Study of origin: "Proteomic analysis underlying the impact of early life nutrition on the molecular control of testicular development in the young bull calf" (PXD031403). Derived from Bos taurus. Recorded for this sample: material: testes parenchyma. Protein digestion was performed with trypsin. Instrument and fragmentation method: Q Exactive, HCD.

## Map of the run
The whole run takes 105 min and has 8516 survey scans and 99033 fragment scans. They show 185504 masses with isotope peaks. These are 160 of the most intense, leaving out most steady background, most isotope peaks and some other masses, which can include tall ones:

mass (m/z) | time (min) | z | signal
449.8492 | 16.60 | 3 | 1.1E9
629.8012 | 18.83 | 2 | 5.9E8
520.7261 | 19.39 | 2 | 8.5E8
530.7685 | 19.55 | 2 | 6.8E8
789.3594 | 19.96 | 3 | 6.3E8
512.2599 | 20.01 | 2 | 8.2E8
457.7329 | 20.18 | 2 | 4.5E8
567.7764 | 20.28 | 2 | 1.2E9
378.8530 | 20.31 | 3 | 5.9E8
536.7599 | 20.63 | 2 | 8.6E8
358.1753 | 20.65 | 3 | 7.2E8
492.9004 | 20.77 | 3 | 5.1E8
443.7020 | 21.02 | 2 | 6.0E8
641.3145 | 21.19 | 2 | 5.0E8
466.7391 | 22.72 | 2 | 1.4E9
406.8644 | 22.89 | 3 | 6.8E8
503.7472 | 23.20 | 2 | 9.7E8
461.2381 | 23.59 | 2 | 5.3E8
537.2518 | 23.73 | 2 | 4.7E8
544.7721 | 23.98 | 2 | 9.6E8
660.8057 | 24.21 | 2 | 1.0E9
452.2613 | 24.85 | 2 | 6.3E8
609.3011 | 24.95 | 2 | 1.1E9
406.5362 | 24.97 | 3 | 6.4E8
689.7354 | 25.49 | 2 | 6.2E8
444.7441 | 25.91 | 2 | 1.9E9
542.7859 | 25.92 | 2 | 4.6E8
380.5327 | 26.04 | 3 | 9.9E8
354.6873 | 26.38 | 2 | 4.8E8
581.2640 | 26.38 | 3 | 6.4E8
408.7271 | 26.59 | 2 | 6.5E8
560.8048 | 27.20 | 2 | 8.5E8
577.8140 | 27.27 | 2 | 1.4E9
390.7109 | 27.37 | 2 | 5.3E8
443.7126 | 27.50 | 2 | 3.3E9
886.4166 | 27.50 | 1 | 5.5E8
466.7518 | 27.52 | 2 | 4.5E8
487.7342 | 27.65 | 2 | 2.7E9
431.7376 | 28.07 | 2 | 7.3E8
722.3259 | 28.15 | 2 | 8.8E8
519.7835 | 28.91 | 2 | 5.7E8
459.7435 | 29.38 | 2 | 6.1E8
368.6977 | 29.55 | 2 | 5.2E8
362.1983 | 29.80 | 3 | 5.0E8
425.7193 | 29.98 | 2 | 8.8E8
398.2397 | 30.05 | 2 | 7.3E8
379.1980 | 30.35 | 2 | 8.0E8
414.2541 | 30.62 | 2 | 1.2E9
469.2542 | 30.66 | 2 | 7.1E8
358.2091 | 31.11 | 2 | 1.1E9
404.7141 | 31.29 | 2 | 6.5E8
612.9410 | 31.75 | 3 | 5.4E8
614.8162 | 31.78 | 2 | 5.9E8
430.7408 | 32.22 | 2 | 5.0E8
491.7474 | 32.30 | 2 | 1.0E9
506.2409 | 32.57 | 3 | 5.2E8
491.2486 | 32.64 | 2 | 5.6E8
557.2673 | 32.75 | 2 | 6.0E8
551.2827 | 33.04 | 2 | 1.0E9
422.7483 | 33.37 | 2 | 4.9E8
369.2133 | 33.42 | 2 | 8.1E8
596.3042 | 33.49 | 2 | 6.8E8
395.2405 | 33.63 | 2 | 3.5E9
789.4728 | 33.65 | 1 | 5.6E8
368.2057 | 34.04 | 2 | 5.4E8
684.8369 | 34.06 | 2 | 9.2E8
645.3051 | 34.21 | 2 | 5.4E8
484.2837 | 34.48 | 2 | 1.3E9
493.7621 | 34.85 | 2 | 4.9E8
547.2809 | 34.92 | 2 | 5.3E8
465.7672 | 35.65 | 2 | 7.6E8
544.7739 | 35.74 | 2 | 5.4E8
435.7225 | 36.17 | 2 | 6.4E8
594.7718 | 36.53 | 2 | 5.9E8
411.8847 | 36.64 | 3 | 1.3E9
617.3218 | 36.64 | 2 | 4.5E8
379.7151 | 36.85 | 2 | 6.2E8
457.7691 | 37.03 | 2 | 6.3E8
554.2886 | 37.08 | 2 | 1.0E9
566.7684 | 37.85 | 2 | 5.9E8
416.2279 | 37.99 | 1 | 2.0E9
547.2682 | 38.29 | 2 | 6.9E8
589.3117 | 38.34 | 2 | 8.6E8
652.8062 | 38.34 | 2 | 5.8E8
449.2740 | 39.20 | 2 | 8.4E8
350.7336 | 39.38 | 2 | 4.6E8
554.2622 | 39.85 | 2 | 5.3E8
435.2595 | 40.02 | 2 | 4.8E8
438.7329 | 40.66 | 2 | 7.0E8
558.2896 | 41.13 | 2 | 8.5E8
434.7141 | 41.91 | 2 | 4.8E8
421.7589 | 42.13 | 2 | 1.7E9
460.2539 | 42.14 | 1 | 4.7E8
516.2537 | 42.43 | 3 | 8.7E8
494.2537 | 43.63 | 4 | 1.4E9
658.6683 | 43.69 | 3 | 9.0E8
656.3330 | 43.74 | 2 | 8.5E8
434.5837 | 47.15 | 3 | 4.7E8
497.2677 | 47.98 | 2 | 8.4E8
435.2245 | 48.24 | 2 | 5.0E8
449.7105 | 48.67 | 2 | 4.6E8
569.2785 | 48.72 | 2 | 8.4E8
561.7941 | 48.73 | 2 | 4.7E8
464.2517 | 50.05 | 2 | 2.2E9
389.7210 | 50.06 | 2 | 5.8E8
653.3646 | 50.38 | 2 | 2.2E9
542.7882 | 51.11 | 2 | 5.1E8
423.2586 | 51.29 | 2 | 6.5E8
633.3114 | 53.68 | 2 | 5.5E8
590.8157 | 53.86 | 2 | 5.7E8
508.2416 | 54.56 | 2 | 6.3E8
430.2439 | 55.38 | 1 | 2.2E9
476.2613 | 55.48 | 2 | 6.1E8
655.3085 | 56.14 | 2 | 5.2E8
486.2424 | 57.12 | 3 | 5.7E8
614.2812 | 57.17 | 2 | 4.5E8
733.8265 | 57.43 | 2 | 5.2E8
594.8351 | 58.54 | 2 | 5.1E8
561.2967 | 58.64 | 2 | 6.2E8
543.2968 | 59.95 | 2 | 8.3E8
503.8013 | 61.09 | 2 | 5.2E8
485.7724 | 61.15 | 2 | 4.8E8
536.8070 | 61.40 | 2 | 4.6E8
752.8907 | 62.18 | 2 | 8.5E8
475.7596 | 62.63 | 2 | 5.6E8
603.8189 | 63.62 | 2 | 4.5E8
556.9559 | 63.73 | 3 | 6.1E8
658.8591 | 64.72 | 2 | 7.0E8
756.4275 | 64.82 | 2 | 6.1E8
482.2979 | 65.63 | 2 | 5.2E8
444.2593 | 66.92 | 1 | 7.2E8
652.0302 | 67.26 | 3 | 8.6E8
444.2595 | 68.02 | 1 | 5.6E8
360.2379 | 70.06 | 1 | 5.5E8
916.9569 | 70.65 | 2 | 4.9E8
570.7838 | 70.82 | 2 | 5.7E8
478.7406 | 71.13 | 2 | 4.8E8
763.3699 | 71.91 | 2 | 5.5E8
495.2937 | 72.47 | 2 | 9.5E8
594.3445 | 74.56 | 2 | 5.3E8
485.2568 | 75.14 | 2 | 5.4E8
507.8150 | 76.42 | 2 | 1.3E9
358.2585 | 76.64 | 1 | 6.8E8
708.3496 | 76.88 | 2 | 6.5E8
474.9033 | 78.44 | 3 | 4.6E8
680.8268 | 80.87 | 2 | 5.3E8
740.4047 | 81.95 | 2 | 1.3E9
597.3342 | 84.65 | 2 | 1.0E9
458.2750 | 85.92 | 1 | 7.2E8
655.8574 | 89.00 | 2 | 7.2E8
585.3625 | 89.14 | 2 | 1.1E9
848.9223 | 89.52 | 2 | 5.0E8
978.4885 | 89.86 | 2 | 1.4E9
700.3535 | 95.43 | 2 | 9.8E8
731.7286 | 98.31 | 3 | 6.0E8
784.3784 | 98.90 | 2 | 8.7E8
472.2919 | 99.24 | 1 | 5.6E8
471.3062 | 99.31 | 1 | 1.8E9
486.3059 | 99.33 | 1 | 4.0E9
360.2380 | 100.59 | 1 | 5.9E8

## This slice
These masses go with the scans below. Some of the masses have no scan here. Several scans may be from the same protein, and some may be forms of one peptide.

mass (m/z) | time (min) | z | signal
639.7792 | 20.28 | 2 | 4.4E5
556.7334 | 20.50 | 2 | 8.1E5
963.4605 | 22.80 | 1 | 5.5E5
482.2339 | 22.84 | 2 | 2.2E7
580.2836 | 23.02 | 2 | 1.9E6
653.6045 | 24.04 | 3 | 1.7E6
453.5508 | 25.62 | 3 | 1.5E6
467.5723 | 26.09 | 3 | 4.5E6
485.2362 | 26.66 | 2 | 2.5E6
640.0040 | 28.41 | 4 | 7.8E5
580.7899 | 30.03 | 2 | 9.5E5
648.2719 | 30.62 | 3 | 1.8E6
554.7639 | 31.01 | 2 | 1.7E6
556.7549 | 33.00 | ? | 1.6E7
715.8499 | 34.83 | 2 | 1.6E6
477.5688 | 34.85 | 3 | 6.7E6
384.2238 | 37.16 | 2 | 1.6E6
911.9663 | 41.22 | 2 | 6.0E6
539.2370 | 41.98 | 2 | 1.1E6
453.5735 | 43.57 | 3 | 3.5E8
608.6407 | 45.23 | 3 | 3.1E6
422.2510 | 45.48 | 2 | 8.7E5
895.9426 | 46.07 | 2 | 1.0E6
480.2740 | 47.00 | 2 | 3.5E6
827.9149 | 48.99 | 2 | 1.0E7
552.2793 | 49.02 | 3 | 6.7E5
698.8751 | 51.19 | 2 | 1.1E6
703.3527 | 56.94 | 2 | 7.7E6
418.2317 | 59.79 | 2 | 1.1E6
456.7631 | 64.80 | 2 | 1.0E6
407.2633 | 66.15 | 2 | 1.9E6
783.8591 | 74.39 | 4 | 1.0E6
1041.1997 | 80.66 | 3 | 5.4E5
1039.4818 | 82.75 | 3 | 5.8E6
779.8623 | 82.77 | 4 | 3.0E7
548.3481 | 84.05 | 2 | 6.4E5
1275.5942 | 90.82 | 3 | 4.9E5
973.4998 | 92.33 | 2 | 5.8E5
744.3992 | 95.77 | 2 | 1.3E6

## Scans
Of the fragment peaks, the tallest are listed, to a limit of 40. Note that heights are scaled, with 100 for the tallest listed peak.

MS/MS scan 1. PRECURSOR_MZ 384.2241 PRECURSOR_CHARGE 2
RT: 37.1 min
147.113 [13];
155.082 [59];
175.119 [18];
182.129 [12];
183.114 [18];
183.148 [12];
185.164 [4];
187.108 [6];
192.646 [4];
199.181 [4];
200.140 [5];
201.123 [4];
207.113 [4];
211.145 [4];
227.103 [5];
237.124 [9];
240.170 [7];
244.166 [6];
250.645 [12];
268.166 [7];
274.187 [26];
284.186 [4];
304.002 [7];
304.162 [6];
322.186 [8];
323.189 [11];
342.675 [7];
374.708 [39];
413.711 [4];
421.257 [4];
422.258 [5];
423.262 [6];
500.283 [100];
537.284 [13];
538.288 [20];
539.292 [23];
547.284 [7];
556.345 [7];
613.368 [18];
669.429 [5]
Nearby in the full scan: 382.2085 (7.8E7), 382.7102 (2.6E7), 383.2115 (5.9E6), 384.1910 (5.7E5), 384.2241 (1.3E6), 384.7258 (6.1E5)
What it could be: {"GPLPEVR": "likely"}
Protein: SH3 and PX domain-containing protein 2B (SH3PXD2B, A0A3Q1LVH9), if the peptide is right
Ion assignments: {"500.283": "y4", "155.082": "b2", "274.187": "y2", "175.119": "y1", "613.368": "y5", "183.148": "internal-PL-CO", "250.645": "y4²⁺", "240.170": "a3", "268.166": "b3", "227.103": "internal-PE", "211.145": "internal-PL"}

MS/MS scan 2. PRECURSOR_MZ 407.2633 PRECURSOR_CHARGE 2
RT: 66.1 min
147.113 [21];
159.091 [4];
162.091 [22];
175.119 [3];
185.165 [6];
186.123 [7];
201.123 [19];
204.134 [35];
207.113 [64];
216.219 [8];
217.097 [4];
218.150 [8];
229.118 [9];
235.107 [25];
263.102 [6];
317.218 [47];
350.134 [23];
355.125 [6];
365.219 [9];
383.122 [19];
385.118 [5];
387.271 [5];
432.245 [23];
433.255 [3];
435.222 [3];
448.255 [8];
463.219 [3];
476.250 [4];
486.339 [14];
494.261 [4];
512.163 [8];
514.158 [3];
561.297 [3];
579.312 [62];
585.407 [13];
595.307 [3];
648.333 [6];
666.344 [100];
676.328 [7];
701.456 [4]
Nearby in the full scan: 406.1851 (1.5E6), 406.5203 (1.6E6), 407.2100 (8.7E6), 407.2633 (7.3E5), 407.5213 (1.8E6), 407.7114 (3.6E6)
What it could be: {"DLVVLVR": "very likely"}
Protein: Complement component C8 beta chain (C8B, F1N102)
Ion assignments: {"201.123": "a2", "486.339": "y4", "585.407": "y5", "229.118": "b2", "387.271": "y3", "175.119": "y1"}

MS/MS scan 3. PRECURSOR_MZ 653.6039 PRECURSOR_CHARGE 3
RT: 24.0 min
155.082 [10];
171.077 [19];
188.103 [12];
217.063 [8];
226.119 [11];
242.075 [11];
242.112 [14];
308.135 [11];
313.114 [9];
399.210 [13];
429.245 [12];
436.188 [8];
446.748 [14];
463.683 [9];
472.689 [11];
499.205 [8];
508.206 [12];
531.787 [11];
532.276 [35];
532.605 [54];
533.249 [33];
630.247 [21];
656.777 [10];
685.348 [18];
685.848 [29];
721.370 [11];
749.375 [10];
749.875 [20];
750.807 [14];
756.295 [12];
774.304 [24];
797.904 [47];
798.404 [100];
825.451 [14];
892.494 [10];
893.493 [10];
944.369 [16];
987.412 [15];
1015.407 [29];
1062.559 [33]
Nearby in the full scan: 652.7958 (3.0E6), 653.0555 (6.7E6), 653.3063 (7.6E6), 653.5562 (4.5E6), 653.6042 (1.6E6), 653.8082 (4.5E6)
What it could be: {"GDSAQSTGC(cam)DTYM(ox)AVHSR": "toss-up"}
Protein: Placenta-specific protein 9 (PLAC9, Q2TBK3), if the peptide is right
Ion assignments: {"630.247": "b7-NH3", "750.807": "y13²⁺", "399.210": "y3", "242.075": "b3-H2O", "656.777": "y11²⁺", "313.114": "b4-H2O"}

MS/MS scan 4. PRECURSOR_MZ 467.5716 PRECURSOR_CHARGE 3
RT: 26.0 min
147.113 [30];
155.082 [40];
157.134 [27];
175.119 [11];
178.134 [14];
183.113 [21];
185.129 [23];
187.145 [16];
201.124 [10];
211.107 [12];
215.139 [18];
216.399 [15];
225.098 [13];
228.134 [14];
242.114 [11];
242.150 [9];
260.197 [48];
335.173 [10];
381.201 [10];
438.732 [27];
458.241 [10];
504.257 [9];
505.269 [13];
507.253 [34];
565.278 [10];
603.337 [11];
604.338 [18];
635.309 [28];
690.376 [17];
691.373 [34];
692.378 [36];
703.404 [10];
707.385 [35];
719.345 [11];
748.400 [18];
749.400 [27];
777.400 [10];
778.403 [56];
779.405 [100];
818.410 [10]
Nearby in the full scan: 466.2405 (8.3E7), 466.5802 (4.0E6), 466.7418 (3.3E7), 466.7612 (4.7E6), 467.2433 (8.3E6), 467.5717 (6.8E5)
What it could be: {"ASIESLHSGPSTSK": "toss-up"}
Protein: Zinc finger protein 280C (ZNF280C, F1N3D2), if the peptide is right
Ion assignments: {"147.113": "y1", "565.278": "y11²⁺"}

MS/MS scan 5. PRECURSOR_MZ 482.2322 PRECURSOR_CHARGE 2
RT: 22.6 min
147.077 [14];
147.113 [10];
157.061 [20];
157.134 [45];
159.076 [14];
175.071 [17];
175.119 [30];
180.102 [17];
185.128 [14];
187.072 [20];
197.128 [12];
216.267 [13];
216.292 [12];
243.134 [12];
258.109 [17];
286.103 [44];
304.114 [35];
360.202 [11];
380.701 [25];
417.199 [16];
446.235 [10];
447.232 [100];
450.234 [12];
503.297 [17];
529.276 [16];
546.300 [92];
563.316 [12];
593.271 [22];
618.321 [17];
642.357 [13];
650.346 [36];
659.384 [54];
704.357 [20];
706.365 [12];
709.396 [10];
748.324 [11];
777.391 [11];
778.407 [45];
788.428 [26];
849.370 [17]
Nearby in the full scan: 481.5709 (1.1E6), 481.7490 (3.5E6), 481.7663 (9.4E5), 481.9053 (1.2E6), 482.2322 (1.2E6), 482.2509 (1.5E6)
What it could be: {"DAALM(ox)EAAR": "very likely"}
Protein: Mitochondrial disaggregase (CLPB, Q5E9N5)
Ion assignments: {"175.119": "y1", "593.271": "y5", "187.072": "b2", "258.109": "b3", "529.276": "y5-CH4SO", "159.076": "a2", "642.357": "y6-CH4SO", "450.234": "p-CH4SO²⁺", "777.391": "y7", "446.235": "y4"}
Probable second peptide in the scan: SSELVSANR/2 at m/z 481.75, with b2 175.071, b3 304.114, y3 360.202, b4 417.199, y4 447.232, y5 546.300, y6 659.384, y7 788.428

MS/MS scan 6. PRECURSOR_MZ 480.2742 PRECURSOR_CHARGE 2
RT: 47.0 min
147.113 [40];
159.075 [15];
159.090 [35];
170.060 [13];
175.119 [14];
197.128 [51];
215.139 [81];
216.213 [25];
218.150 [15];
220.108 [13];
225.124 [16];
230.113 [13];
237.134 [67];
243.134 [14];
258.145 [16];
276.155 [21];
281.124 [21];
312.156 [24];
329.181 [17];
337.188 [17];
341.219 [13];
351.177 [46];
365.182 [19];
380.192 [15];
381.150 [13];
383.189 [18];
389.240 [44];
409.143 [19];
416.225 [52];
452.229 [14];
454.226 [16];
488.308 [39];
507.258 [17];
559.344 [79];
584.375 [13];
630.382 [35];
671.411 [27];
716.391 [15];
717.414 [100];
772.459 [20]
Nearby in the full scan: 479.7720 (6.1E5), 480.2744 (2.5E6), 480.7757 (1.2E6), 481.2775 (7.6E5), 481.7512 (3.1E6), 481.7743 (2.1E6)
What it could be: {"ELSAAVLEK": "near certain"}
Protein: Surfeit locus protein 6 (SURF6, Q0VCY3)
Ion assignments: {"717.414": "y7", "215.139": "a2", "559.344": "y5", "389.240": "y3", "147.113": "y1", "488.308": "y4", "630.382": "y6", "312.156": "b3-H2O", "276.155": "y2", "383.189": "b4-H2O", "329.181": "internal-SAAV", "225.124": "b2-H2O", "454.226": "b5-H2O", "258.145": "y2-H2O", "159.075": "internal-SA", "243.134": "b2", "230.113": "internal-SAA"}

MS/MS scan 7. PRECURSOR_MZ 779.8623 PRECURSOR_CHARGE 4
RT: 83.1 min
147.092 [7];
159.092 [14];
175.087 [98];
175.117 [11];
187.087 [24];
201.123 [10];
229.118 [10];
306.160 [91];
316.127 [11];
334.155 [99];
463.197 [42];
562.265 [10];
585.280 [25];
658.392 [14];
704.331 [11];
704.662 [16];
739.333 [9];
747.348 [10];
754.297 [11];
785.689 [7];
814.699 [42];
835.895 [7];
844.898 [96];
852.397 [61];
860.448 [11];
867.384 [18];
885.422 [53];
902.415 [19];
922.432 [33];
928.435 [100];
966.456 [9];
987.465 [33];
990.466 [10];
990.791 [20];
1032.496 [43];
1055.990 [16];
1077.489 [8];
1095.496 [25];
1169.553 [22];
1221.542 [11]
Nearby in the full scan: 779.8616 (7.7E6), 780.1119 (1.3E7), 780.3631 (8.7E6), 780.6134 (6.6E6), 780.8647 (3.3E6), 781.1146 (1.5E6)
What it could be: {"FWEVISDEHGIDPTGTYHGDSDLQLER": "near certain"}
Protein: Tubulin beta-4B chain (TUBB4B, Q3MHM5) (or a close relative)
Ion assignments: {"928.435": "y25³⁺", "334.155": "b2", "844.898": "y15²⁺", "306.160": "a2", "852.397": "y23³⁺", "885.422": "y24³⁺", "1032.496": "y9", "463.197": "b3", "814.699": "y22³⁺", "987.465": "y18²⁺", "585.280": "y10²⁺", "1169.553": "y10", "902.415": "y16²⁺", "1055.990": "y19²⁺", "704.662": "y19³⁺ M+1", "159.092": "imm(W)", "658.392": "y5", "316.127": "internal-WE", "175.117": "y1", "704.331": "y19³⁺", "1221.542": "y22²⁺", "860.448": "y7", "562.265": "b4", "229.118": "internal-EV", "990.466": "y26³⁺", "747.348": "y20³⁺", "201.123": "internal-IS", "785.689": "y21³⁺", "835.895": "y15-H2O²⁺"}

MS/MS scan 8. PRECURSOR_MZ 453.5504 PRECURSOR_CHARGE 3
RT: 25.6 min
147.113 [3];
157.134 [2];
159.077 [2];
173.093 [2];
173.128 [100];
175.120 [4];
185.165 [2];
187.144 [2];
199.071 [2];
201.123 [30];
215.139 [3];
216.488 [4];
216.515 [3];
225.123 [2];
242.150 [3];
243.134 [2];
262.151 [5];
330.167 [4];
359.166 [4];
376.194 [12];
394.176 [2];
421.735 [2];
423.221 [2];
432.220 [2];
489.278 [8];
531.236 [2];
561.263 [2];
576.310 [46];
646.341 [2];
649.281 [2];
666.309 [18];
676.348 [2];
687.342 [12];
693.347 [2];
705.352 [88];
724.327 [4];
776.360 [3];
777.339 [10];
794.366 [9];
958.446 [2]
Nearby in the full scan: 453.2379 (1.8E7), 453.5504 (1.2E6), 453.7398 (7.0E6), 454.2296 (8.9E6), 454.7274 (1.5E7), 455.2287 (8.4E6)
What it could be: {"LSAEDAQLHC(cam)SK": "likely", "SLSSSGFGAMTASR": "long shot"}
Protein: CD93 molecule (CD93, E1BGJ5), if the peptide is right
Ion assignments (first sequence): {"173.128": "a2", "201.123": "b2", "147.113": "y1", "531.236": "y4", "394.176": "y3", "958.446": "y8"}

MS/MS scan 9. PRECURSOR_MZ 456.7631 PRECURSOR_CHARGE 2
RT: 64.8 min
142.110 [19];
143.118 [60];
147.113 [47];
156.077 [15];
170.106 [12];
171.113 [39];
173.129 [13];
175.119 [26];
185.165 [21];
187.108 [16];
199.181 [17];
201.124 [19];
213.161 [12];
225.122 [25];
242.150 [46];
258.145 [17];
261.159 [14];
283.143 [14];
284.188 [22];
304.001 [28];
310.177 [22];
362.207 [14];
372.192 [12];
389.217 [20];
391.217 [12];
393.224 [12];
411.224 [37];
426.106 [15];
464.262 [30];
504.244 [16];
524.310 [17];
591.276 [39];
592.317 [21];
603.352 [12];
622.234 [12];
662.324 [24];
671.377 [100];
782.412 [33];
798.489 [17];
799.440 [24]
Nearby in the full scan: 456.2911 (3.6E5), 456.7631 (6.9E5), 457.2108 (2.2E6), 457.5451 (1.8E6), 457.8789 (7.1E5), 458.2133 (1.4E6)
What it could be: {"LQFLTYK": "near certain"}
Protein: Zinc finger protein 280C (ZNF280C, F1N3D2)
Ion assignments: {"671.377": "y5", "147.113": "y1", "242.150": "b2", "411.224": "y3", "782.412": "y6-NH3", "225.122": "b2-NH3", "799.440": "y6", "310.177": "y2", "389.217": "b3", "524.310": "y4", "362.207": "internal-FLT", "261.159": "internal-FL", "603.352": "b5", "372.192": "b3-NH3", "391.217": "y6-H2O²⁺"}

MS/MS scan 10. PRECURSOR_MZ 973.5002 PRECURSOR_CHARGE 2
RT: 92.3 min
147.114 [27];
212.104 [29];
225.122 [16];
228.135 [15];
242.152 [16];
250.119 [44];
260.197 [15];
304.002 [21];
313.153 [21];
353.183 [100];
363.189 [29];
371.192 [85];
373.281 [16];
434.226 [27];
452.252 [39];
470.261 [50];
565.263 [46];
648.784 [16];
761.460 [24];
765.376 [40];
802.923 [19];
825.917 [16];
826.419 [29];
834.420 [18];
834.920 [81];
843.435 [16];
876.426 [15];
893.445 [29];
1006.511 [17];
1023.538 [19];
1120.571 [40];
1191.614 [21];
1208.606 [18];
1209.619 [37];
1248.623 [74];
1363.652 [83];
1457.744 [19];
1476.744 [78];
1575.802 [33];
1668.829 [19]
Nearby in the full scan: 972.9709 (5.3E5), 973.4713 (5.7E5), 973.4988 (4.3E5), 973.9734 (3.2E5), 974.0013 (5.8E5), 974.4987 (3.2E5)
What it could be: {"ELQVLDGANIQSIMASEK": "near certain"}
Protein: Exocyst complex component 1 (EXOC1, F1MC63)
Ion assignments: {"353.183": "b3-H2O", "371.192": "b3", "1363.652": "y13", "1476.744": "y14", "1248.623": "y12", "470.261": "b4", "565.263": "y5", "1120.571": "y10", "765.376": "y7", "452.252": "b4-H2O", "1575.802": "y15", "826.419": "b8", "363.189": "y3", "893.445": "y8", "147.114": "y1", "434.226": "y4", "1191.614": "y11", "1006.511": "y9", "242.152": "internal-LQ", "843.435": "y16-H2O²⁺", "225.122": "b2-H2O", "876.426": "y8-NH3", "228.135": "internal-QV"}

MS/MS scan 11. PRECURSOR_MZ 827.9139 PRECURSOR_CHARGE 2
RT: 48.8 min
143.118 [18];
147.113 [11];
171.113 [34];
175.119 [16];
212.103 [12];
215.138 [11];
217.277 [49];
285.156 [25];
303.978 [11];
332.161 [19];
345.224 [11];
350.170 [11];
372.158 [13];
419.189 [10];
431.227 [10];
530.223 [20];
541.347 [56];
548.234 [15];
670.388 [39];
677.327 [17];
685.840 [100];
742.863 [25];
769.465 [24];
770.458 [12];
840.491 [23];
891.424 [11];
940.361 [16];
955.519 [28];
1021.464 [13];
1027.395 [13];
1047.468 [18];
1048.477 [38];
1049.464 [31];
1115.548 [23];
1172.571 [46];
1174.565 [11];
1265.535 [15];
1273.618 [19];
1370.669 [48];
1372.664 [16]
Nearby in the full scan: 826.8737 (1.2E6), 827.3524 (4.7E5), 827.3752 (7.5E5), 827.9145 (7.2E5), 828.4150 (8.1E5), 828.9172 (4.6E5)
What it could be: {"AVNPTGC(cam)DAVEPVAVR": "near certain"}
Protein: Histidine-rich glycoprotein (BTHRG, Q9BGU1)
Ion assignments: {"685.840": "y13²⁺", "541.347": "y5", "1370.669": "y13", "1172.571": "y11", "670.388": "y6", "171.113": "b2", "955.519": "y9", "742.863": "y14²⁺", "285.156": "b3", "840.491": "y8", "1115.548": "y10", "1273.618": "y12", "143.118": "a2", "677.327": "y13-NH3²⁺", "175.119": "y1", "212.103": "internal-NP", "345.224": "y3"}

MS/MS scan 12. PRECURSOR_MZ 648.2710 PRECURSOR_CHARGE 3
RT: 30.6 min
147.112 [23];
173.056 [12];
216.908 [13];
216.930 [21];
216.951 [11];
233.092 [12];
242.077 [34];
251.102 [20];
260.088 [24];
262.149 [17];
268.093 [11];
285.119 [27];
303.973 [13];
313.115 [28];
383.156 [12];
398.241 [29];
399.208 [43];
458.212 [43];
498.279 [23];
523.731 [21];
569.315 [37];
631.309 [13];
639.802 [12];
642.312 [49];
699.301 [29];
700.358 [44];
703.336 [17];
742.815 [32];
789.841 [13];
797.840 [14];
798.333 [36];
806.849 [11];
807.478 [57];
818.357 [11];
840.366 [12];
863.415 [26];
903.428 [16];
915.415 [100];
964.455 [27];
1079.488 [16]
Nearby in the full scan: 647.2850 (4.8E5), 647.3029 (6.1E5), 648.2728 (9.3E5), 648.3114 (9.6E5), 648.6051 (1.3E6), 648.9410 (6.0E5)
What it could be: {"GDSAQSTGC(cam)DTYMAVHSR": "near certain"}
Protein: Placenta-specific protein 9 (PLAC9, Q2TBK3)
Ion assignments: {"700.358": "y6", "399.208": "y3", "569.315": "y5", "798.333": "y14-NH3²⁺", "242.077": "b3-H2O", "742.815": "y13²⁺", "699.301": "y12²⁺", "313.115": "b4-H2O", "964.455": "y8", "863.415": "y7", "260.088": "b3", "498.279": "y4", "262.149": "y2", "1079.488": "y9", "797.840": "y14-H2O²⁺", "173.056": "b2", "806.849": "y14²⁺"}

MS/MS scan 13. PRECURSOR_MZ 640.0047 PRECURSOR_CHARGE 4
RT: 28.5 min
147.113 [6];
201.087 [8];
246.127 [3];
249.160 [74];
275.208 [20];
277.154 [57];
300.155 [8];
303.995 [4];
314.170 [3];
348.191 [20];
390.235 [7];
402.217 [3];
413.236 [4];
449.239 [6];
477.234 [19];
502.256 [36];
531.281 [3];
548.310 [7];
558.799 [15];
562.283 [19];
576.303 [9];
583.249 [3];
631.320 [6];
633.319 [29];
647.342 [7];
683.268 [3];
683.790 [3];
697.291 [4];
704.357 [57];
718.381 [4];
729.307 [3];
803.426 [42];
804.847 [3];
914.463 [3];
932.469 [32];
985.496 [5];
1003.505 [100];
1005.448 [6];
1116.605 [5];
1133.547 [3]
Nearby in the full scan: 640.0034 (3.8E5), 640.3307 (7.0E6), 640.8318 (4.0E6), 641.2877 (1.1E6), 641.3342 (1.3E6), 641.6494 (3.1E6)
What it could be: {"GPPSHGGHMDDGGYSM(ox)NFNM(ox)SSSR": "toss-up", "GPPSHGGHM(ox)DDGGYSMNFNM(ox)SSSR": "long shot"}
Protein: RNA binding motif protein X-linked (RBMX, D3JUI8), if the peptide is right
Ion assignments (first sequence): {"697.291": "y6", "683.268": "b14²⁺", "583.249": "y5"}
Probable second peptide in the scan: YLAEVAAGDDKK/2 at m/z 640.33, with y1 147.113, y2 275.208, b2 277.154, b3 348.191, y3 390.235, b4 477.234, y5 562.283, b5 576.303, y6 633.319, b6 647.342, y7 704.357, b7 718.381, y8 803.426, y9 932.469, y10 1003.505, b10 1005.448, b11 1133.547

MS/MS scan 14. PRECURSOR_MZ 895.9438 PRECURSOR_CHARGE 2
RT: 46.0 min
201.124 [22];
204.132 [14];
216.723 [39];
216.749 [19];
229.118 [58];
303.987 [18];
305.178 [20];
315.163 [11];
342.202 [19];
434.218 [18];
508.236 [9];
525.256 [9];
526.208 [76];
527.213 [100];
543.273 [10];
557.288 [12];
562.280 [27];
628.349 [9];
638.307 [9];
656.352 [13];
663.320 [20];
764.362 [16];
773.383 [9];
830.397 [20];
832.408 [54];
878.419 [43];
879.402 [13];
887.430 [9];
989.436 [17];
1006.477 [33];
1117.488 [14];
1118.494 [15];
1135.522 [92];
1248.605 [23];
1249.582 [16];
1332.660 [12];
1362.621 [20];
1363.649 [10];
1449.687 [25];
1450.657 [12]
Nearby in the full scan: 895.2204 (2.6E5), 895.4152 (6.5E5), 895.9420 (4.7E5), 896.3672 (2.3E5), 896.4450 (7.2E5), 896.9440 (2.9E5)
What it could be: {"VELSNIEQNTTGAETGK": "near certain"}
Protein: Zinc finger protein 280C (ZNF280C, F1N3D2)
Ion assignments: {"1135.522": "y11", "229.118": "b2", "878.419": "y9", "1006.477": "y10", "562.280": "y6", "1449.687": "y14", "1248.605": "y12", "201.124": "a2", "305.178": "y3", "663.320": "y7", "342.202": "b3", "434.218": "y4", "989.436": "y10-NH3", "1118.494": "y11-NH3", "204.132": "y2", "656.352": "b6", "315.163": "internal-LSN", "543.273": "b5", "773.383": "y15-NH3²⁺", "525.256": "b5-H2O", "887.430": "p-NH3²⁺"}

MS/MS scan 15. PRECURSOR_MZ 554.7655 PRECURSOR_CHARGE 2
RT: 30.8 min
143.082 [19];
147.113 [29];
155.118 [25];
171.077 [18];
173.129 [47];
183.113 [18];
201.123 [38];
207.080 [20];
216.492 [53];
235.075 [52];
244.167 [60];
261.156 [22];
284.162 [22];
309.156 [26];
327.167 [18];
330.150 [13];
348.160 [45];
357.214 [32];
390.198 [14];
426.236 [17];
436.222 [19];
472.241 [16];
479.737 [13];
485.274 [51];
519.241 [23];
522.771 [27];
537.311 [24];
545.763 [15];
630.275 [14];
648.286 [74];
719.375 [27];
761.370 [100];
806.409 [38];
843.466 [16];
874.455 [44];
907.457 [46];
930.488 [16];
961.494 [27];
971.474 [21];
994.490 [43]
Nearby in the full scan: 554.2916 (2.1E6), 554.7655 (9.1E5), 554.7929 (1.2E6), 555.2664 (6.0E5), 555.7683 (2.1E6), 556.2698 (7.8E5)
What it could be: {"M(ox)SLIEEEGGK": "near certain"}
Protein: Glycogen phosphorylase, liver form (PYGL, Q0VCM4)
Ion assignments: {"761.370": "y7", "648.286": "y6", "235.075": "b2", "173.129": "internal-SL-CO", "348.160": "b3", "874.455": "y8", "201.123": "internal-SL", "147.113": "y1", "961.494": "y9", "519.241": "y5", "284.162": "b3-CH4SO", "261.156": "y3", "207.080": "a2", "183.113": "internal-SL-H2O", "171.077": "b2-CH4SO", "472.241": "y9-H2O²⁺", "545.763": "p-H2O²⁺", "390.198": "y4", "630.275": "y6-H2O", "330.150": "b3-H2O"}

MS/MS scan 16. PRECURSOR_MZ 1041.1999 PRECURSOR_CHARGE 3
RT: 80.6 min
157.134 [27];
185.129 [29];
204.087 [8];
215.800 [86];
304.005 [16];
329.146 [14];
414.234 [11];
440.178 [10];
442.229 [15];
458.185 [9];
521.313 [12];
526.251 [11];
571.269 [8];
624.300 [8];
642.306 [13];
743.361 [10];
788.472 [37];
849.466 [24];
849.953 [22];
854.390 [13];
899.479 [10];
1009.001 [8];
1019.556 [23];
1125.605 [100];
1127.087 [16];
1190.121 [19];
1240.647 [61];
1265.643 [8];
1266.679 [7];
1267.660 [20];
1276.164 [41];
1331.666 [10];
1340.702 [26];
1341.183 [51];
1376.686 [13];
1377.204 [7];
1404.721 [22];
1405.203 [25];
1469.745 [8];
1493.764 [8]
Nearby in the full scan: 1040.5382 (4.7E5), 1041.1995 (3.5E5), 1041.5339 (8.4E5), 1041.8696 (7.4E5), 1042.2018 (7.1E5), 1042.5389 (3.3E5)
What it could be: {"ALEGAEATEPDLQVPREEAQAQPGLLFNK": "very likely"}
Protein: Surfeit locus protein 6 (SURF6, Q0VCY3)
Ion assignments: {"1125.605": "y20²⁺", "1240.647": "y22²⁺", "1276.164": "y23²⁺", "788.472": "y7", "185.129": "b2", "157.134": "a2", "1340.702": "y24²⁺", "849.466": "y15²⁺", "1019.556": "y18²⁺", "1404.721": "y26²⁺", "1267.660": "y23-NH3²⁺", "1190.121": "y21²⁺", "442.229": "b5", "329.146": "internal-EAQ", "854.390": "b9-H2O", "642.306": "b7", "521.313": "y4", "414.234": "a5", "1331.666": "y24-H2O²⁺", "743.361": "b8", "571.269": "b6", "624.300": "b7-H2O"}

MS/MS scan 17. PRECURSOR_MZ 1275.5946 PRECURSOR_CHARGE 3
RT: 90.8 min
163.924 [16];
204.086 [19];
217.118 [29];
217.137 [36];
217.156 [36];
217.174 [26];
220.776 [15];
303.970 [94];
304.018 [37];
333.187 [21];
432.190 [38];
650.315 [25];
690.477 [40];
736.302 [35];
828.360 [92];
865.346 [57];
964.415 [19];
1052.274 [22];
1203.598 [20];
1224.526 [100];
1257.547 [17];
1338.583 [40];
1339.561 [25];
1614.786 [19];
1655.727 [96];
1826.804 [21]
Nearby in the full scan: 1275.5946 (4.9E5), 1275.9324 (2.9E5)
What it could be: {"IADAFSPASVDNQLNAQLAAGNPGYNPYVEC(cam)QDSAR selected as M+1": "very likely"}
Protein: Lipolysis stimulated lipoprotein receptor (LSR, A0A3Q1MSQ4)
Ion assignments: {"1224.526": "y10", "1655.727": "y14", "828.360": "y14²⁺", "865.346": "y7", "1338.583": "y11", "432.190": "internal-NPGY", "736.302": "y6", "333.187": "y3", "1826.804": "y16", "964.415": "y8", "1614.786": "b16"}

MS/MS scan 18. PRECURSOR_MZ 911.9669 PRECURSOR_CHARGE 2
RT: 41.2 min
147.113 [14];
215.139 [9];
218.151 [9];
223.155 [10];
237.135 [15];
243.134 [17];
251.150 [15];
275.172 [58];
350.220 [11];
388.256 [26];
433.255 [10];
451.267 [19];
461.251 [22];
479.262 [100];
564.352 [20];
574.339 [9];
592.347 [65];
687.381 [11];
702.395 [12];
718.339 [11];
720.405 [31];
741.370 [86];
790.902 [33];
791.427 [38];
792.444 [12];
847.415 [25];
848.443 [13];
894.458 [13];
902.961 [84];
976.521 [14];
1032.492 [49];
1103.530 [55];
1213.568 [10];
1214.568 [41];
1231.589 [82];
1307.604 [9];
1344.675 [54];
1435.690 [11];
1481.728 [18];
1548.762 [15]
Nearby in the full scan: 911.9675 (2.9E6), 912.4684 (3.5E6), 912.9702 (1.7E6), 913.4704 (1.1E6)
What it could be: {"EIVHLQAGQC(cam)GNQIGAK": "toss-up", "EIVHIQAGQC(cam)GNQIGAK": "toss-up"}
Protein: Tubulin beta-4B chain (TUBB4B, Q3MHM5) (or a close relative)
Ion assignments (first sequence): {"479.262": "b4", "741.370": "y14²⁺", "902.961": "p-H2O²⁺", "1231.589": "y12", "592.347": "b5", "275.172": "y3", "1103.530": "y11", "1344.675": "y13", "1032.492": "y10", "1214.568": "y12-NH3", "790.902": "y15²⁺", "720.405": "b6", "388.256": "y4", "847.415": "y8", "461.251": "b4-H2O", "564.352": "a5", "451.267": "a4", "1481.728": "y14", "243.134": "b2", "237.135": "internal-VH", "1548.762": "b14", "251.150": "internal-HL", "976.521": "b9", "147.113": "y1", "702.395": "b6-H2O", "718.339": "b13²⁺", "687.381": "y7", "1435.690": "b13", "350.220": "internal-IVH", "223.155": "internal-HL-CO", "215.139": "a2", "218.151": "y2", "574.339": "b5-H2O"}

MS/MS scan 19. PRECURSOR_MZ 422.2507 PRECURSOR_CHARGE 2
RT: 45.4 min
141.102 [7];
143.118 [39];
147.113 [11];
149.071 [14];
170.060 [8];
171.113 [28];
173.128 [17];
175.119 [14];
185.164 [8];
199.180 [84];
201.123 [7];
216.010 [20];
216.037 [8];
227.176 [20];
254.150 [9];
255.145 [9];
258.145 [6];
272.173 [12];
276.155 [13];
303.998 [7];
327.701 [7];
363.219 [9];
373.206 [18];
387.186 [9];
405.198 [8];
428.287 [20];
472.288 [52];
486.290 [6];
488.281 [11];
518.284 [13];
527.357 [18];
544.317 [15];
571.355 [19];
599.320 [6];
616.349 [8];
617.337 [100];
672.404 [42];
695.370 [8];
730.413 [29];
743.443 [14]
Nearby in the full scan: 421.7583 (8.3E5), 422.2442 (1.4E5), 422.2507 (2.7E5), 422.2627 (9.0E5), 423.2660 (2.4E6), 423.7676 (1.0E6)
What it could be: {"LLEEALR": "very likely", "LIEALER": "long shot"}
Protein: Lipolysis stimulated lipoprotein receptor (LSR, A0A3Q1MSQ4)
Ion assignments (first sequence): {"617.337": "y5", "199.180": "a2", "730.413": "y6", "227.176": "b2", "175.119": "y1", "488.281": "y4", "599.320": "y5-H2O"}
Probable second peptide in the scan: VATVSLPR/2 at m/z 421.76, with b2 171.113, y2 272.173, y4 472.288, y5 571.355, y6 672.404, y7 743.443

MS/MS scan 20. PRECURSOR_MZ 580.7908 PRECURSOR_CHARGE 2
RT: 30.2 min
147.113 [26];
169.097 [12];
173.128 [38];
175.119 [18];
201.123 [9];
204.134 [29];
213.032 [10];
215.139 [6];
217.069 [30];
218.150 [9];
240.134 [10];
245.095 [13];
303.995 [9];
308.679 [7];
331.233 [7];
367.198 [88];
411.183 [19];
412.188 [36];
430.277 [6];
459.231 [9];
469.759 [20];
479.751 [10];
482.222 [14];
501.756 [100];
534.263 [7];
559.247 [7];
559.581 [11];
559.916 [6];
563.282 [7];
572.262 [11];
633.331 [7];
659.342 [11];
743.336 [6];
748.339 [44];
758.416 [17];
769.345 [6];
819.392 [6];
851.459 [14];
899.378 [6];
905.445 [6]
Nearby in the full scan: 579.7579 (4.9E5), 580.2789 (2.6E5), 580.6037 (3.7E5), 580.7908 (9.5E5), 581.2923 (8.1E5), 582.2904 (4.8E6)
What it could be: {"SAPM(ox)VNDGVVR": "near certain"}
Protein: G-rich sequence factor 1 (GRSF1, A0AAF6DM24)
Ion assignments: {"501.756": "y9²⁺", "469.759": "y9-CH4SO²⁺", "175.119": "y1", "758.416": "y7", "659.342": "y6", "430.277": "y4", "905.445": "y8"}

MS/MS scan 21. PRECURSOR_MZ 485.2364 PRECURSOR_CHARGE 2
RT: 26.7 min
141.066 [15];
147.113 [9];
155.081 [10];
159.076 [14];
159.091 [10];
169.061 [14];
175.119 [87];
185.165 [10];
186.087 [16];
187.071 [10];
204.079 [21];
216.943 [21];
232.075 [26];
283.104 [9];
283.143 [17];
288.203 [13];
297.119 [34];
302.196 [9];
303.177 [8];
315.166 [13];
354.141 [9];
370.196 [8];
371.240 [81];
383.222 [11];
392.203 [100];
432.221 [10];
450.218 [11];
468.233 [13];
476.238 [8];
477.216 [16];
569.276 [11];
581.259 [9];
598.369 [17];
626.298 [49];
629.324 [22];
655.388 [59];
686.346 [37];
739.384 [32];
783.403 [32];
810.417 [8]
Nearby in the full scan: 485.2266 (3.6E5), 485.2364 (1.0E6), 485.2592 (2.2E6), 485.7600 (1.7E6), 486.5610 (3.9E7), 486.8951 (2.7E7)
What it could be: {"GEPGPDEIR": "near certain"}
Protein: Taxilin alpha (TXLNA, E1BGS4)
Ion assignments: {"392.203": "y7²⁺", "175.119": "y1", "686.346": "y6", "783.403": "y7", "629.324": "y5", "169.061": "b2-H2O", "159.076": "a2", "315.166": "y5²⁺", "288.203": "y2", "187.071": "b2"}

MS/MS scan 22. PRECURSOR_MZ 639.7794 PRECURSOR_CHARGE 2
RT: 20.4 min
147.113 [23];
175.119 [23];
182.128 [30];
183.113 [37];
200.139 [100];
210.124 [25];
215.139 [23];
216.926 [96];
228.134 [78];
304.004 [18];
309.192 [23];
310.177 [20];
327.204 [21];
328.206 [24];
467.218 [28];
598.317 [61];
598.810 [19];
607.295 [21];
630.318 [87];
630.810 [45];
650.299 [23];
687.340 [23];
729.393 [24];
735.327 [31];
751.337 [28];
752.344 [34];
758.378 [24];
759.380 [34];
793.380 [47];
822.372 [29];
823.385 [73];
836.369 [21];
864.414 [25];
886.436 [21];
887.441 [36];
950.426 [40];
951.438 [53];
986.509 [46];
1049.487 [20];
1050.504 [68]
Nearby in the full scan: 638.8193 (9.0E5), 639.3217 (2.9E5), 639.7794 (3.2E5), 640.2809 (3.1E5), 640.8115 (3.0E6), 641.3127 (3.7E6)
What it could be: {"ELEDGPTDM(ox)QK": "toss-up"}
Protein: POGK protein (POGK, A5PJT5), if the peptide is right
Ion assignments: {"735.327": "y6", "215.139": "a2", "147.113": "y1"}

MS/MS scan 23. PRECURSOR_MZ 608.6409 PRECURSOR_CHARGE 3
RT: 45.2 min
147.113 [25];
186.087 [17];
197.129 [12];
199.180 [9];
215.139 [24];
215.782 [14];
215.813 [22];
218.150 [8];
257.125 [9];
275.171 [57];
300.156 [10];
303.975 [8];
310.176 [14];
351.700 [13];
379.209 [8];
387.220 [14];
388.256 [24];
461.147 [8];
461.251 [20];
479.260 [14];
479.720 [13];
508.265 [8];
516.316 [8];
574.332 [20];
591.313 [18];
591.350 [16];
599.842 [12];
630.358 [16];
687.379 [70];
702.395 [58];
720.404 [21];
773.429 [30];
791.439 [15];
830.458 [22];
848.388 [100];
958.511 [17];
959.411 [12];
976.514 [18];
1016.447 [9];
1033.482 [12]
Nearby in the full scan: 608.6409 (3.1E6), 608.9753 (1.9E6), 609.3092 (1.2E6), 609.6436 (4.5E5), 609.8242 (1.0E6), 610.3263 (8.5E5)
What it could be: {"EIVHLQAGQC(cam)GN(deam)QIGAK": "toss-up", "EIVHIQAGQC(cam)GN(deam)QIGAK": "toss-up", "EIVHLQAGQ(deam)C(cam)GNQIGAK": "long shot"}
Protein: Tubulin beta-4B chain (TUBB4B, Q3MHM5) (or a close relative)
Ion assignments (first sequence): {"848.388": "y8", "702.395": "b6-H2O", "275.171": "y3", "773.429": "b7-H2O", "147.113": "y1", "388.256": "y4", "215.139": "a2", "830.458": "b8-H2O", "720.404": "b6", "574.332": "b5-H2O", "461.251": "b4-H2O", "976.514": "b9", "958.511": "b9-H2O", "186.087": "internal-GQ", "791.439": "b7", "387.220": "b7-H2O²⁺", "479.260": "b4", "351.700": "b6-H2O²⁺", "1033.482": "y10", "257.125": "internal-QAG", "1016.447": "y10-NH3", "218.150": "y2", "461.147": "internal-QC(cam)GN(deam)", "379.209": "internal-HLQ", "516.316": "y5"}

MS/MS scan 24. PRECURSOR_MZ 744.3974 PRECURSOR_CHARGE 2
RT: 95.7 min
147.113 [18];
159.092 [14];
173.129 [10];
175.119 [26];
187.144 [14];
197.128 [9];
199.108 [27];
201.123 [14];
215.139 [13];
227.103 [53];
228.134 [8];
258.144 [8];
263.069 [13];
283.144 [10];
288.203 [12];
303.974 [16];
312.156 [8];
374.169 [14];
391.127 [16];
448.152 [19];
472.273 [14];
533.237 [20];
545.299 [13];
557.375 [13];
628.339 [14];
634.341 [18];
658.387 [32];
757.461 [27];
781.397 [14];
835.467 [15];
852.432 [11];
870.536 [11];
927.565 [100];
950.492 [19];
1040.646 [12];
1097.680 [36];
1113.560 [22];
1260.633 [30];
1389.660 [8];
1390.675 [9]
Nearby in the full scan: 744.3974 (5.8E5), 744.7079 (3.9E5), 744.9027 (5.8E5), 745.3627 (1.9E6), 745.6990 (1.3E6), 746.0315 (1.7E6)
What it could be: {"M(ox)DQGIGLVLQELR": "near certain"}
Protein: N-sulfoglucosamine sulfohydrolase (SGSH, E1BFX4)
Ion assignments: {"927.565": "y8", "1097.680": "y10", "658.387": "y5", "757.461": "y6", "175.119": "y1", "448.152": "b4", "391.127": "b3", "545.299": "y4", "263.069": "b2", "288.203": "y2", "1040.646": "y9", "870.536": "y7", "228.134": "internal-GIG"}

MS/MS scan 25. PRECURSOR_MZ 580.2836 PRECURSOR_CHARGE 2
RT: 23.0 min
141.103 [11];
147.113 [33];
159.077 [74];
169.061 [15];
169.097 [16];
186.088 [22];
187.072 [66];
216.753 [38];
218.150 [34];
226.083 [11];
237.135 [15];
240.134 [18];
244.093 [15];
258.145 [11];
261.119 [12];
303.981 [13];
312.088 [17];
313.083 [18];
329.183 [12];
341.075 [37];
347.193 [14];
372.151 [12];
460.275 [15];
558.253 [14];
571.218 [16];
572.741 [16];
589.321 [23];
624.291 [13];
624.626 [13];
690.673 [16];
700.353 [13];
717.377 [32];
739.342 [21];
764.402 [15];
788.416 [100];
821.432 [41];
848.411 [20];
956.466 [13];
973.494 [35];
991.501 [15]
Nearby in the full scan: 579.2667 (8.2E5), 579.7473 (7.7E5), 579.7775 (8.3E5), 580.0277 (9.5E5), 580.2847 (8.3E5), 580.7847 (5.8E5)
What it could be: {"DAGQAQELEAK": "near certain"}
Protein: Surfeit locus protein 6 (SURF6, Q0VCY3)
Ion assignments: {"788.416": "y7", "159.077": "a2", "187.072": "b2", "973.494": "y9", "218.150": "y2", "147.113": "y1", "717.377": "y6", "589.321": "y5", "186.088": "internal-GQ", "169.061": "b2-H2O", "460.275": "y4", "244.093": "b3", "347.193": "y3", "700.353": "y6-NH3", "956.466": "y9-NH3", "329.183": "y3-H2O", "372.151": "b4", "226.083": "b3-H2O"}

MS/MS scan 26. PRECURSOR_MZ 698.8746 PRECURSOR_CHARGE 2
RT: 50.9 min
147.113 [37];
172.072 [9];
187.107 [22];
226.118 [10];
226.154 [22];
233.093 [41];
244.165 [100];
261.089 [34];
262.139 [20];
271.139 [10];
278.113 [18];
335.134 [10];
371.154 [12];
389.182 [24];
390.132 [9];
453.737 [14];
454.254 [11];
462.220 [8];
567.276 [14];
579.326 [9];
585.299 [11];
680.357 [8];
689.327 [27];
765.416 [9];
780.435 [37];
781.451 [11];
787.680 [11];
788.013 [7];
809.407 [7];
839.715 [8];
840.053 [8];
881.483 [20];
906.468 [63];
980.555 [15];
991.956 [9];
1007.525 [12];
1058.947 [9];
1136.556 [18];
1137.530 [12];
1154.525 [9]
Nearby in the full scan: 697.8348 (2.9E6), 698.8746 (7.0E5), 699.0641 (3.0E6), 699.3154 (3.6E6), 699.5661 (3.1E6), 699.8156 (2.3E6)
What it could be: {"TDSIVTPSPPQVR": "very likely"}
Protein: Mitochondrial fission factor (MFF, A0A3Q1MNF4)
Ion assignments: {"780.435": "y7", "881.483": "y8", "980.555": "y9", "579.326": "y5-NH3"}

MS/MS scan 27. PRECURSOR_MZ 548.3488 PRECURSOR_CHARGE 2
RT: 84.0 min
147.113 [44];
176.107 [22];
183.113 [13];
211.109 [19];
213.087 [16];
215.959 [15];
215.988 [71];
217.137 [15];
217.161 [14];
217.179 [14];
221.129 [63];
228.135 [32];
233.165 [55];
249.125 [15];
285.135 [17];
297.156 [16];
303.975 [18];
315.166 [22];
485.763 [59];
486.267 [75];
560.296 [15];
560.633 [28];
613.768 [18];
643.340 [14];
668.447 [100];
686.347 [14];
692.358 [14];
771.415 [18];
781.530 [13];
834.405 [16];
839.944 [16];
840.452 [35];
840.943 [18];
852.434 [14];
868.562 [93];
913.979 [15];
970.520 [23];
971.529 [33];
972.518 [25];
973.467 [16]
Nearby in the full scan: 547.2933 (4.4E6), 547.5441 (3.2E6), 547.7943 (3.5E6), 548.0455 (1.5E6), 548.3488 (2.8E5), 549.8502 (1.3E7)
What it could be: {"VQSLPLLLGR": "very likely"}
Protein: N-sulfoglucosamine sulfohydrolase (SGSH, E1BFX4)
Ion assignments: {"668.447": "y6", "868.562": "y8", "228.135": "b2", "315.166": "b3", "211.109": "b2-NH3", "297.156": "b3-H2O", "781.530": "y7"}

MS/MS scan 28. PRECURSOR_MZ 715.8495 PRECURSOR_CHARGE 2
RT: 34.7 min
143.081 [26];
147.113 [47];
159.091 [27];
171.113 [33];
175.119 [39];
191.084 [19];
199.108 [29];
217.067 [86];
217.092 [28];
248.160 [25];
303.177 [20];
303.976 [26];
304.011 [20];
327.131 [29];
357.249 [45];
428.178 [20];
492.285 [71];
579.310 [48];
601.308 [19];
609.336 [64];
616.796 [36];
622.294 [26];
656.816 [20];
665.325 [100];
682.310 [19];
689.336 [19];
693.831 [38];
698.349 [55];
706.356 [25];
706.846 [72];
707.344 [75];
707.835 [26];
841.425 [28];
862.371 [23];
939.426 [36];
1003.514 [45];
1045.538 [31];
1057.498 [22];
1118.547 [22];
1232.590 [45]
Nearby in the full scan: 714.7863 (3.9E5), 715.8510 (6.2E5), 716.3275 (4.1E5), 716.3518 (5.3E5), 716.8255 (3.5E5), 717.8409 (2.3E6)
What it could be: {"TPNDSTVHSPFTK": "near certain"}
Protein: Ubiquitin associated protein 2 like (UBAP2L, A0AAA9SAU9)
Ion assignments: {"665.325": "y12²⁺", "707.344": "p-NH3²⁺", "706.846": "p-H2O²⁺", "492.285": "y4", "579.310": "y5", "147.113": "y1", "1232.590": "y11", "1003.514": "y9", "939.426": "b9", "616.796": "y11²⁺", "171.113": "a2", "199.108": "b2", "327.131": "internal-PND", "248.160": "y2", "1118.547": "y10", "428.178": "b4", "656.816": "y12-NH3²⁺"}

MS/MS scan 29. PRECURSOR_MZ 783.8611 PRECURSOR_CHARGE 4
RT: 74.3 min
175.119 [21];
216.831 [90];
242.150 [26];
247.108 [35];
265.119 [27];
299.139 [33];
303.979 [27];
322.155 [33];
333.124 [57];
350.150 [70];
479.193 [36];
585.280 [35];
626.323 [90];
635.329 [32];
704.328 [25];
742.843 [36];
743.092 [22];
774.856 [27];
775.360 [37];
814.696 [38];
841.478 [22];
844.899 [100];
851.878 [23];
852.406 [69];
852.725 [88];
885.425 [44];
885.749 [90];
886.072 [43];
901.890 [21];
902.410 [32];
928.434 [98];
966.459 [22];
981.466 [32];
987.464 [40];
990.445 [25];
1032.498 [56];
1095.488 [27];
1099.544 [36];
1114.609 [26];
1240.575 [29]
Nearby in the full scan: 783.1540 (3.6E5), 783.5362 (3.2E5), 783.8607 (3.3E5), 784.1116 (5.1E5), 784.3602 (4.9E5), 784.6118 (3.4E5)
What it could be: {"FW(ox)EVISDEHGIDPTGTYHGDSDLQLER": "toss-up"}
Protein: Tubulin beta-4B chain (TUBB4B, Q3MHM5) (or a close relative), if the peptide is right
Ion assignments: {"844.899": "y15²⁺", "928.434": "y25³⁺", "350.150": "b2", "1032.498": "y9", "885.425": "y24³⁺", "987.464": "y18²⁺", "814.696": "y22³⁺", "479.193": "b3", "247.108": "internal-TY-H2O", "585.280": "y10²⁺", "322.155": "a2", "902.410": "y16²⁺", "265.119": "internal-TY", "242.150": "internal-LQ", "704.328": "y19³⁺", "175.119": "y1"}

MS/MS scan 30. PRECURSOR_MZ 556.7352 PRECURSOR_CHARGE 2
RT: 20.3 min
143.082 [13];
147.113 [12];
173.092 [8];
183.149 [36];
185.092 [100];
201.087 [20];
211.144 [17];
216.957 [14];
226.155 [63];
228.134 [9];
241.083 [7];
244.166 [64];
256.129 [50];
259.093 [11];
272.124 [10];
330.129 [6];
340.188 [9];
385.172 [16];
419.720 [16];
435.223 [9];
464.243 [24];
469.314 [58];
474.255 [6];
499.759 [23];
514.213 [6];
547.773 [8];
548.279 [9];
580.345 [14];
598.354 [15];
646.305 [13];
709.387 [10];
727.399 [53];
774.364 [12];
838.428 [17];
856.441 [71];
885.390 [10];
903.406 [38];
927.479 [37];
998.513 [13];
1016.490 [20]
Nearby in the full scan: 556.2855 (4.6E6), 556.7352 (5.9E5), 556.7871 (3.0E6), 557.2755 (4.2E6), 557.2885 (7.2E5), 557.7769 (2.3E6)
What it could be: no peptide assigned

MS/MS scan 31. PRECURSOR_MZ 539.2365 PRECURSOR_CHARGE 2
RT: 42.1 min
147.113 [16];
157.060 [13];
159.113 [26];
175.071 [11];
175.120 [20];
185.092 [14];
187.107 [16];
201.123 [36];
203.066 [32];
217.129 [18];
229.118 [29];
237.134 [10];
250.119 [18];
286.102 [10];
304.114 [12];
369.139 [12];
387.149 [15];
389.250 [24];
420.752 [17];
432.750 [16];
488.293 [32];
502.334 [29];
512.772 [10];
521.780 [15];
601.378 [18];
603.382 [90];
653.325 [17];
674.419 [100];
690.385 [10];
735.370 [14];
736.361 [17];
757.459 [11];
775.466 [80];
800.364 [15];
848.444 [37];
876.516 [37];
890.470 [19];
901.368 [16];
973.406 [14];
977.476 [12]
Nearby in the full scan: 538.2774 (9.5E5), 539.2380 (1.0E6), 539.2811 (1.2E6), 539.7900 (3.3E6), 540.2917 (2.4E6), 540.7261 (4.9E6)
What it could be: {"NYM(ox)DYLSR": "very likely"}
Protein: Exocyst complex component 1 (EXOC1, F1MC63)
Ion assignments: {"175.120": "y1", "250.119": "a2", "653.325": "y5", "736.361": "y6-CH4SO", "800.364": "y6"}
Probable second peptide in the scan: SDTTATLTIR/2 at m/z 539.79, with b2 203.066, b3 304.114, y3 389.250, y4 502.334, y5 603.382, y6 674.419, y7 775.466, y8 876.516

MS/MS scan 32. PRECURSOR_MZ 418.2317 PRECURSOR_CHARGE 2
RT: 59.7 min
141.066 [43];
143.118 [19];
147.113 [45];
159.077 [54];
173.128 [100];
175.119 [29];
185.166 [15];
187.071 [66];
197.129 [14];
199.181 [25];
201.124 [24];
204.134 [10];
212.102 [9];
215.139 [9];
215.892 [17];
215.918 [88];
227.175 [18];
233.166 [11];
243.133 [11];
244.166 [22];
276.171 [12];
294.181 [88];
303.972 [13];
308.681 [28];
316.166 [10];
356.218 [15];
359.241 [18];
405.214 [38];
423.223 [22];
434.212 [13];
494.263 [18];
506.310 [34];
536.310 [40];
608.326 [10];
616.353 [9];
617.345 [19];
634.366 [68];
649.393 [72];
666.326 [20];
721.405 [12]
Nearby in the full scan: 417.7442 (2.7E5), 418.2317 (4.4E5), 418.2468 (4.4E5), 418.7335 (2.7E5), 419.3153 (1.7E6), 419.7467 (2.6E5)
What it could be: {"GELLEFK": "near certain"}
Protein: Epithelial stromal interaction 1 (EPSTI1, A0AAA9TSQ8)
Ion assignments: {"294.181": "y2", "649.393": "y5", "187.071": "b2", "159.077": "a2", "147.113": "y1", "536.310": "y4", "405.214": "y3-H2O", "423.223": "y3", "356.218": "internal-ELL", "276.171": "y2-H2O"}

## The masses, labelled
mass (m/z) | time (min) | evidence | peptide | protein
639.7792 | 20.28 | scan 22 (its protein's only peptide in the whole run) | ELEDGPTDM(ox)QK (uncertain) | POGK, if the peptide is right (rests on one peptide)
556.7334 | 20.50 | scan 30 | unassigned | -
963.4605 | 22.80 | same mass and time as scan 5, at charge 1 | DAALM(ox)EAAR | CLPB
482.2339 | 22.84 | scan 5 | DAALM(ox)EAAR | CLPB
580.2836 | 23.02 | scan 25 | DAGQAQELEAK | SURF6
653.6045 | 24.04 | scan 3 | GDSAQSTGC(cam)DTYM(ox)AVHSR (uncertain) | PLAC9, if the peptide is right
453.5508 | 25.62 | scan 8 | LSAEDAQLHC(cam)SK (uncertain) | CD93, if the peptide is right
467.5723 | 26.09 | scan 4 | ASIESLHSGPSTSK (uncertain) | ZNF280C, if the peptide is right
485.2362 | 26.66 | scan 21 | GEPGPDEIR | TXLNA
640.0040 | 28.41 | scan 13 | GPPSHGGHMDDGGYSM(ox)NFNM(ox)SSSR (uncertain) | RBMX, if the peptide is right
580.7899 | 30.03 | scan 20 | SAPM(ox)VNDGVVR | GRSF1
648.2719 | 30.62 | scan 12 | GDSAQSTGC(cam)DTYMAVHSR | PLAC9
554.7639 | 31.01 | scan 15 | M(ox)SLIEEEGGK | PYGL
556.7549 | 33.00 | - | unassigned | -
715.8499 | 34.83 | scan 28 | TPNDSTVHSPFTK | UBAP2L
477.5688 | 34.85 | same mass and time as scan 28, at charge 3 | TPNDSTVHSPFTK | UBAP2L
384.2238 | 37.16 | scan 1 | GPLPEVR (uncertain) | SH3PXD2B, if the peptide is right
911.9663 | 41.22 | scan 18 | EIVHLQAGQC(cam)GNQIGAK (I or L uncertain) | TUBB4B (or a close relative)
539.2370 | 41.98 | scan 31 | NYM(ox)DYLSR | EXOC1
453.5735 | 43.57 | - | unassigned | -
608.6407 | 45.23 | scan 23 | EIVHLQAGQC(cam)GN(deam)QIGAK (site uncertain) | TUBB4B (or a close relative)
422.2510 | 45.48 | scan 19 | LLEEALR | LSR
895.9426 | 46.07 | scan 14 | VELSNIEQNTTGAETGK | ZNF280C
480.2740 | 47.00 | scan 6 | ELSAAVLEK | SURF6
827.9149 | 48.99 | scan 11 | AVNPTGC(cam)DAVEPVAVR | BTHRG
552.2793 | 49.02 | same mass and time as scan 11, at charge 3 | AVNPTGC(cam)DAVEPVAVR | BTHRG
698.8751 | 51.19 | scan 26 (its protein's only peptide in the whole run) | TDSIVTPSPPQVR | MFF (rests on one peptide)
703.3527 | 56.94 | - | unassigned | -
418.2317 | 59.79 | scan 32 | GELLEFK | EPSTI1
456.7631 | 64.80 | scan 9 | LQFLTYK | ZNF280C
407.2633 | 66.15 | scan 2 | DLVVLVR | C8B
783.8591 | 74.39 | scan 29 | FW(ox)EVISDEHGIDPTGTYHGDSDLQLER (only a guess) | TUBB4B (or a close relative), if the peptide is right
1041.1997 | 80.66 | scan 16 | ALEGAEATEPDLQVPREEAQAQPGLLFNK | SURF6
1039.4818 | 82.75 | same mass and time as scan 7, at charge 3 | FWEVISDEHGIDPTGTYHGDSDLQLER | TUBB4B (or a close relative)
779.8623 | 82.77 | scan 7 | FWEVISDEHGIDPTGTYHGDSDLQLER | TUBB4B (or a close relative)
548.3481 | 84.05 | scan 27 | VQSLPLLLGR | SGSH
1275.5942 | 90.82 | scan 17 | IADAFSPASVDNQLNAQLAAGNPGYNPYVEC(cam)QDSAR selected as M+1 | LSR
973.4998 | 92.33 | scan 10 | ELQVLDGANIQSIMASEK | EXOC1
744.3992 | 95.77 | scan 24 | M(ox)DQGIGLVLQELR | SGSH

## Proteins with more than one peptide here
- Scans 6, 16 and 25: 3 peptides of Surfeit locus protein 6 (SURF6, Q0VCY3). These scans cover residues 131-139, 166-194 and 249-259 of its 353 residues.
- Scans 7, 18 and 23: 2 peptides of Tubulin beta-4B chain (TUBB4B, Q3MHM5). These scans cover residues 3-46 of its 445 residues. Each could also come from a close relative. Scan 29 may belong here too.
- Scans 9 and 14: 2 peptides of Zinc finger protein 280C (ZNF280C, F1N3D2). These scans cover residues 255-271 and 459-465 of its 717 residues. Scan 4 may belong here too.
- Scans 10 and 31: 2 peptides of Exocyst complex component 1 (EXOC1, F1MC63). These scans cover residues 202-219 and 434-441 of its 919 residues.
- Scans 17 and 19: 2 peptides of Lipolysis stimulated lipoprotein receptor (LSR, A0A3Q1MSQ4). These scans cover residues 88-123 and 583-589 of its 642 residues.
- Scans 24 and 27: 2 peptides of N-sulfoglucosamine sulfohydrolase (SGSH, E1BFX4). These scans cover residues 112-121 and 254-266 of its 510 residues.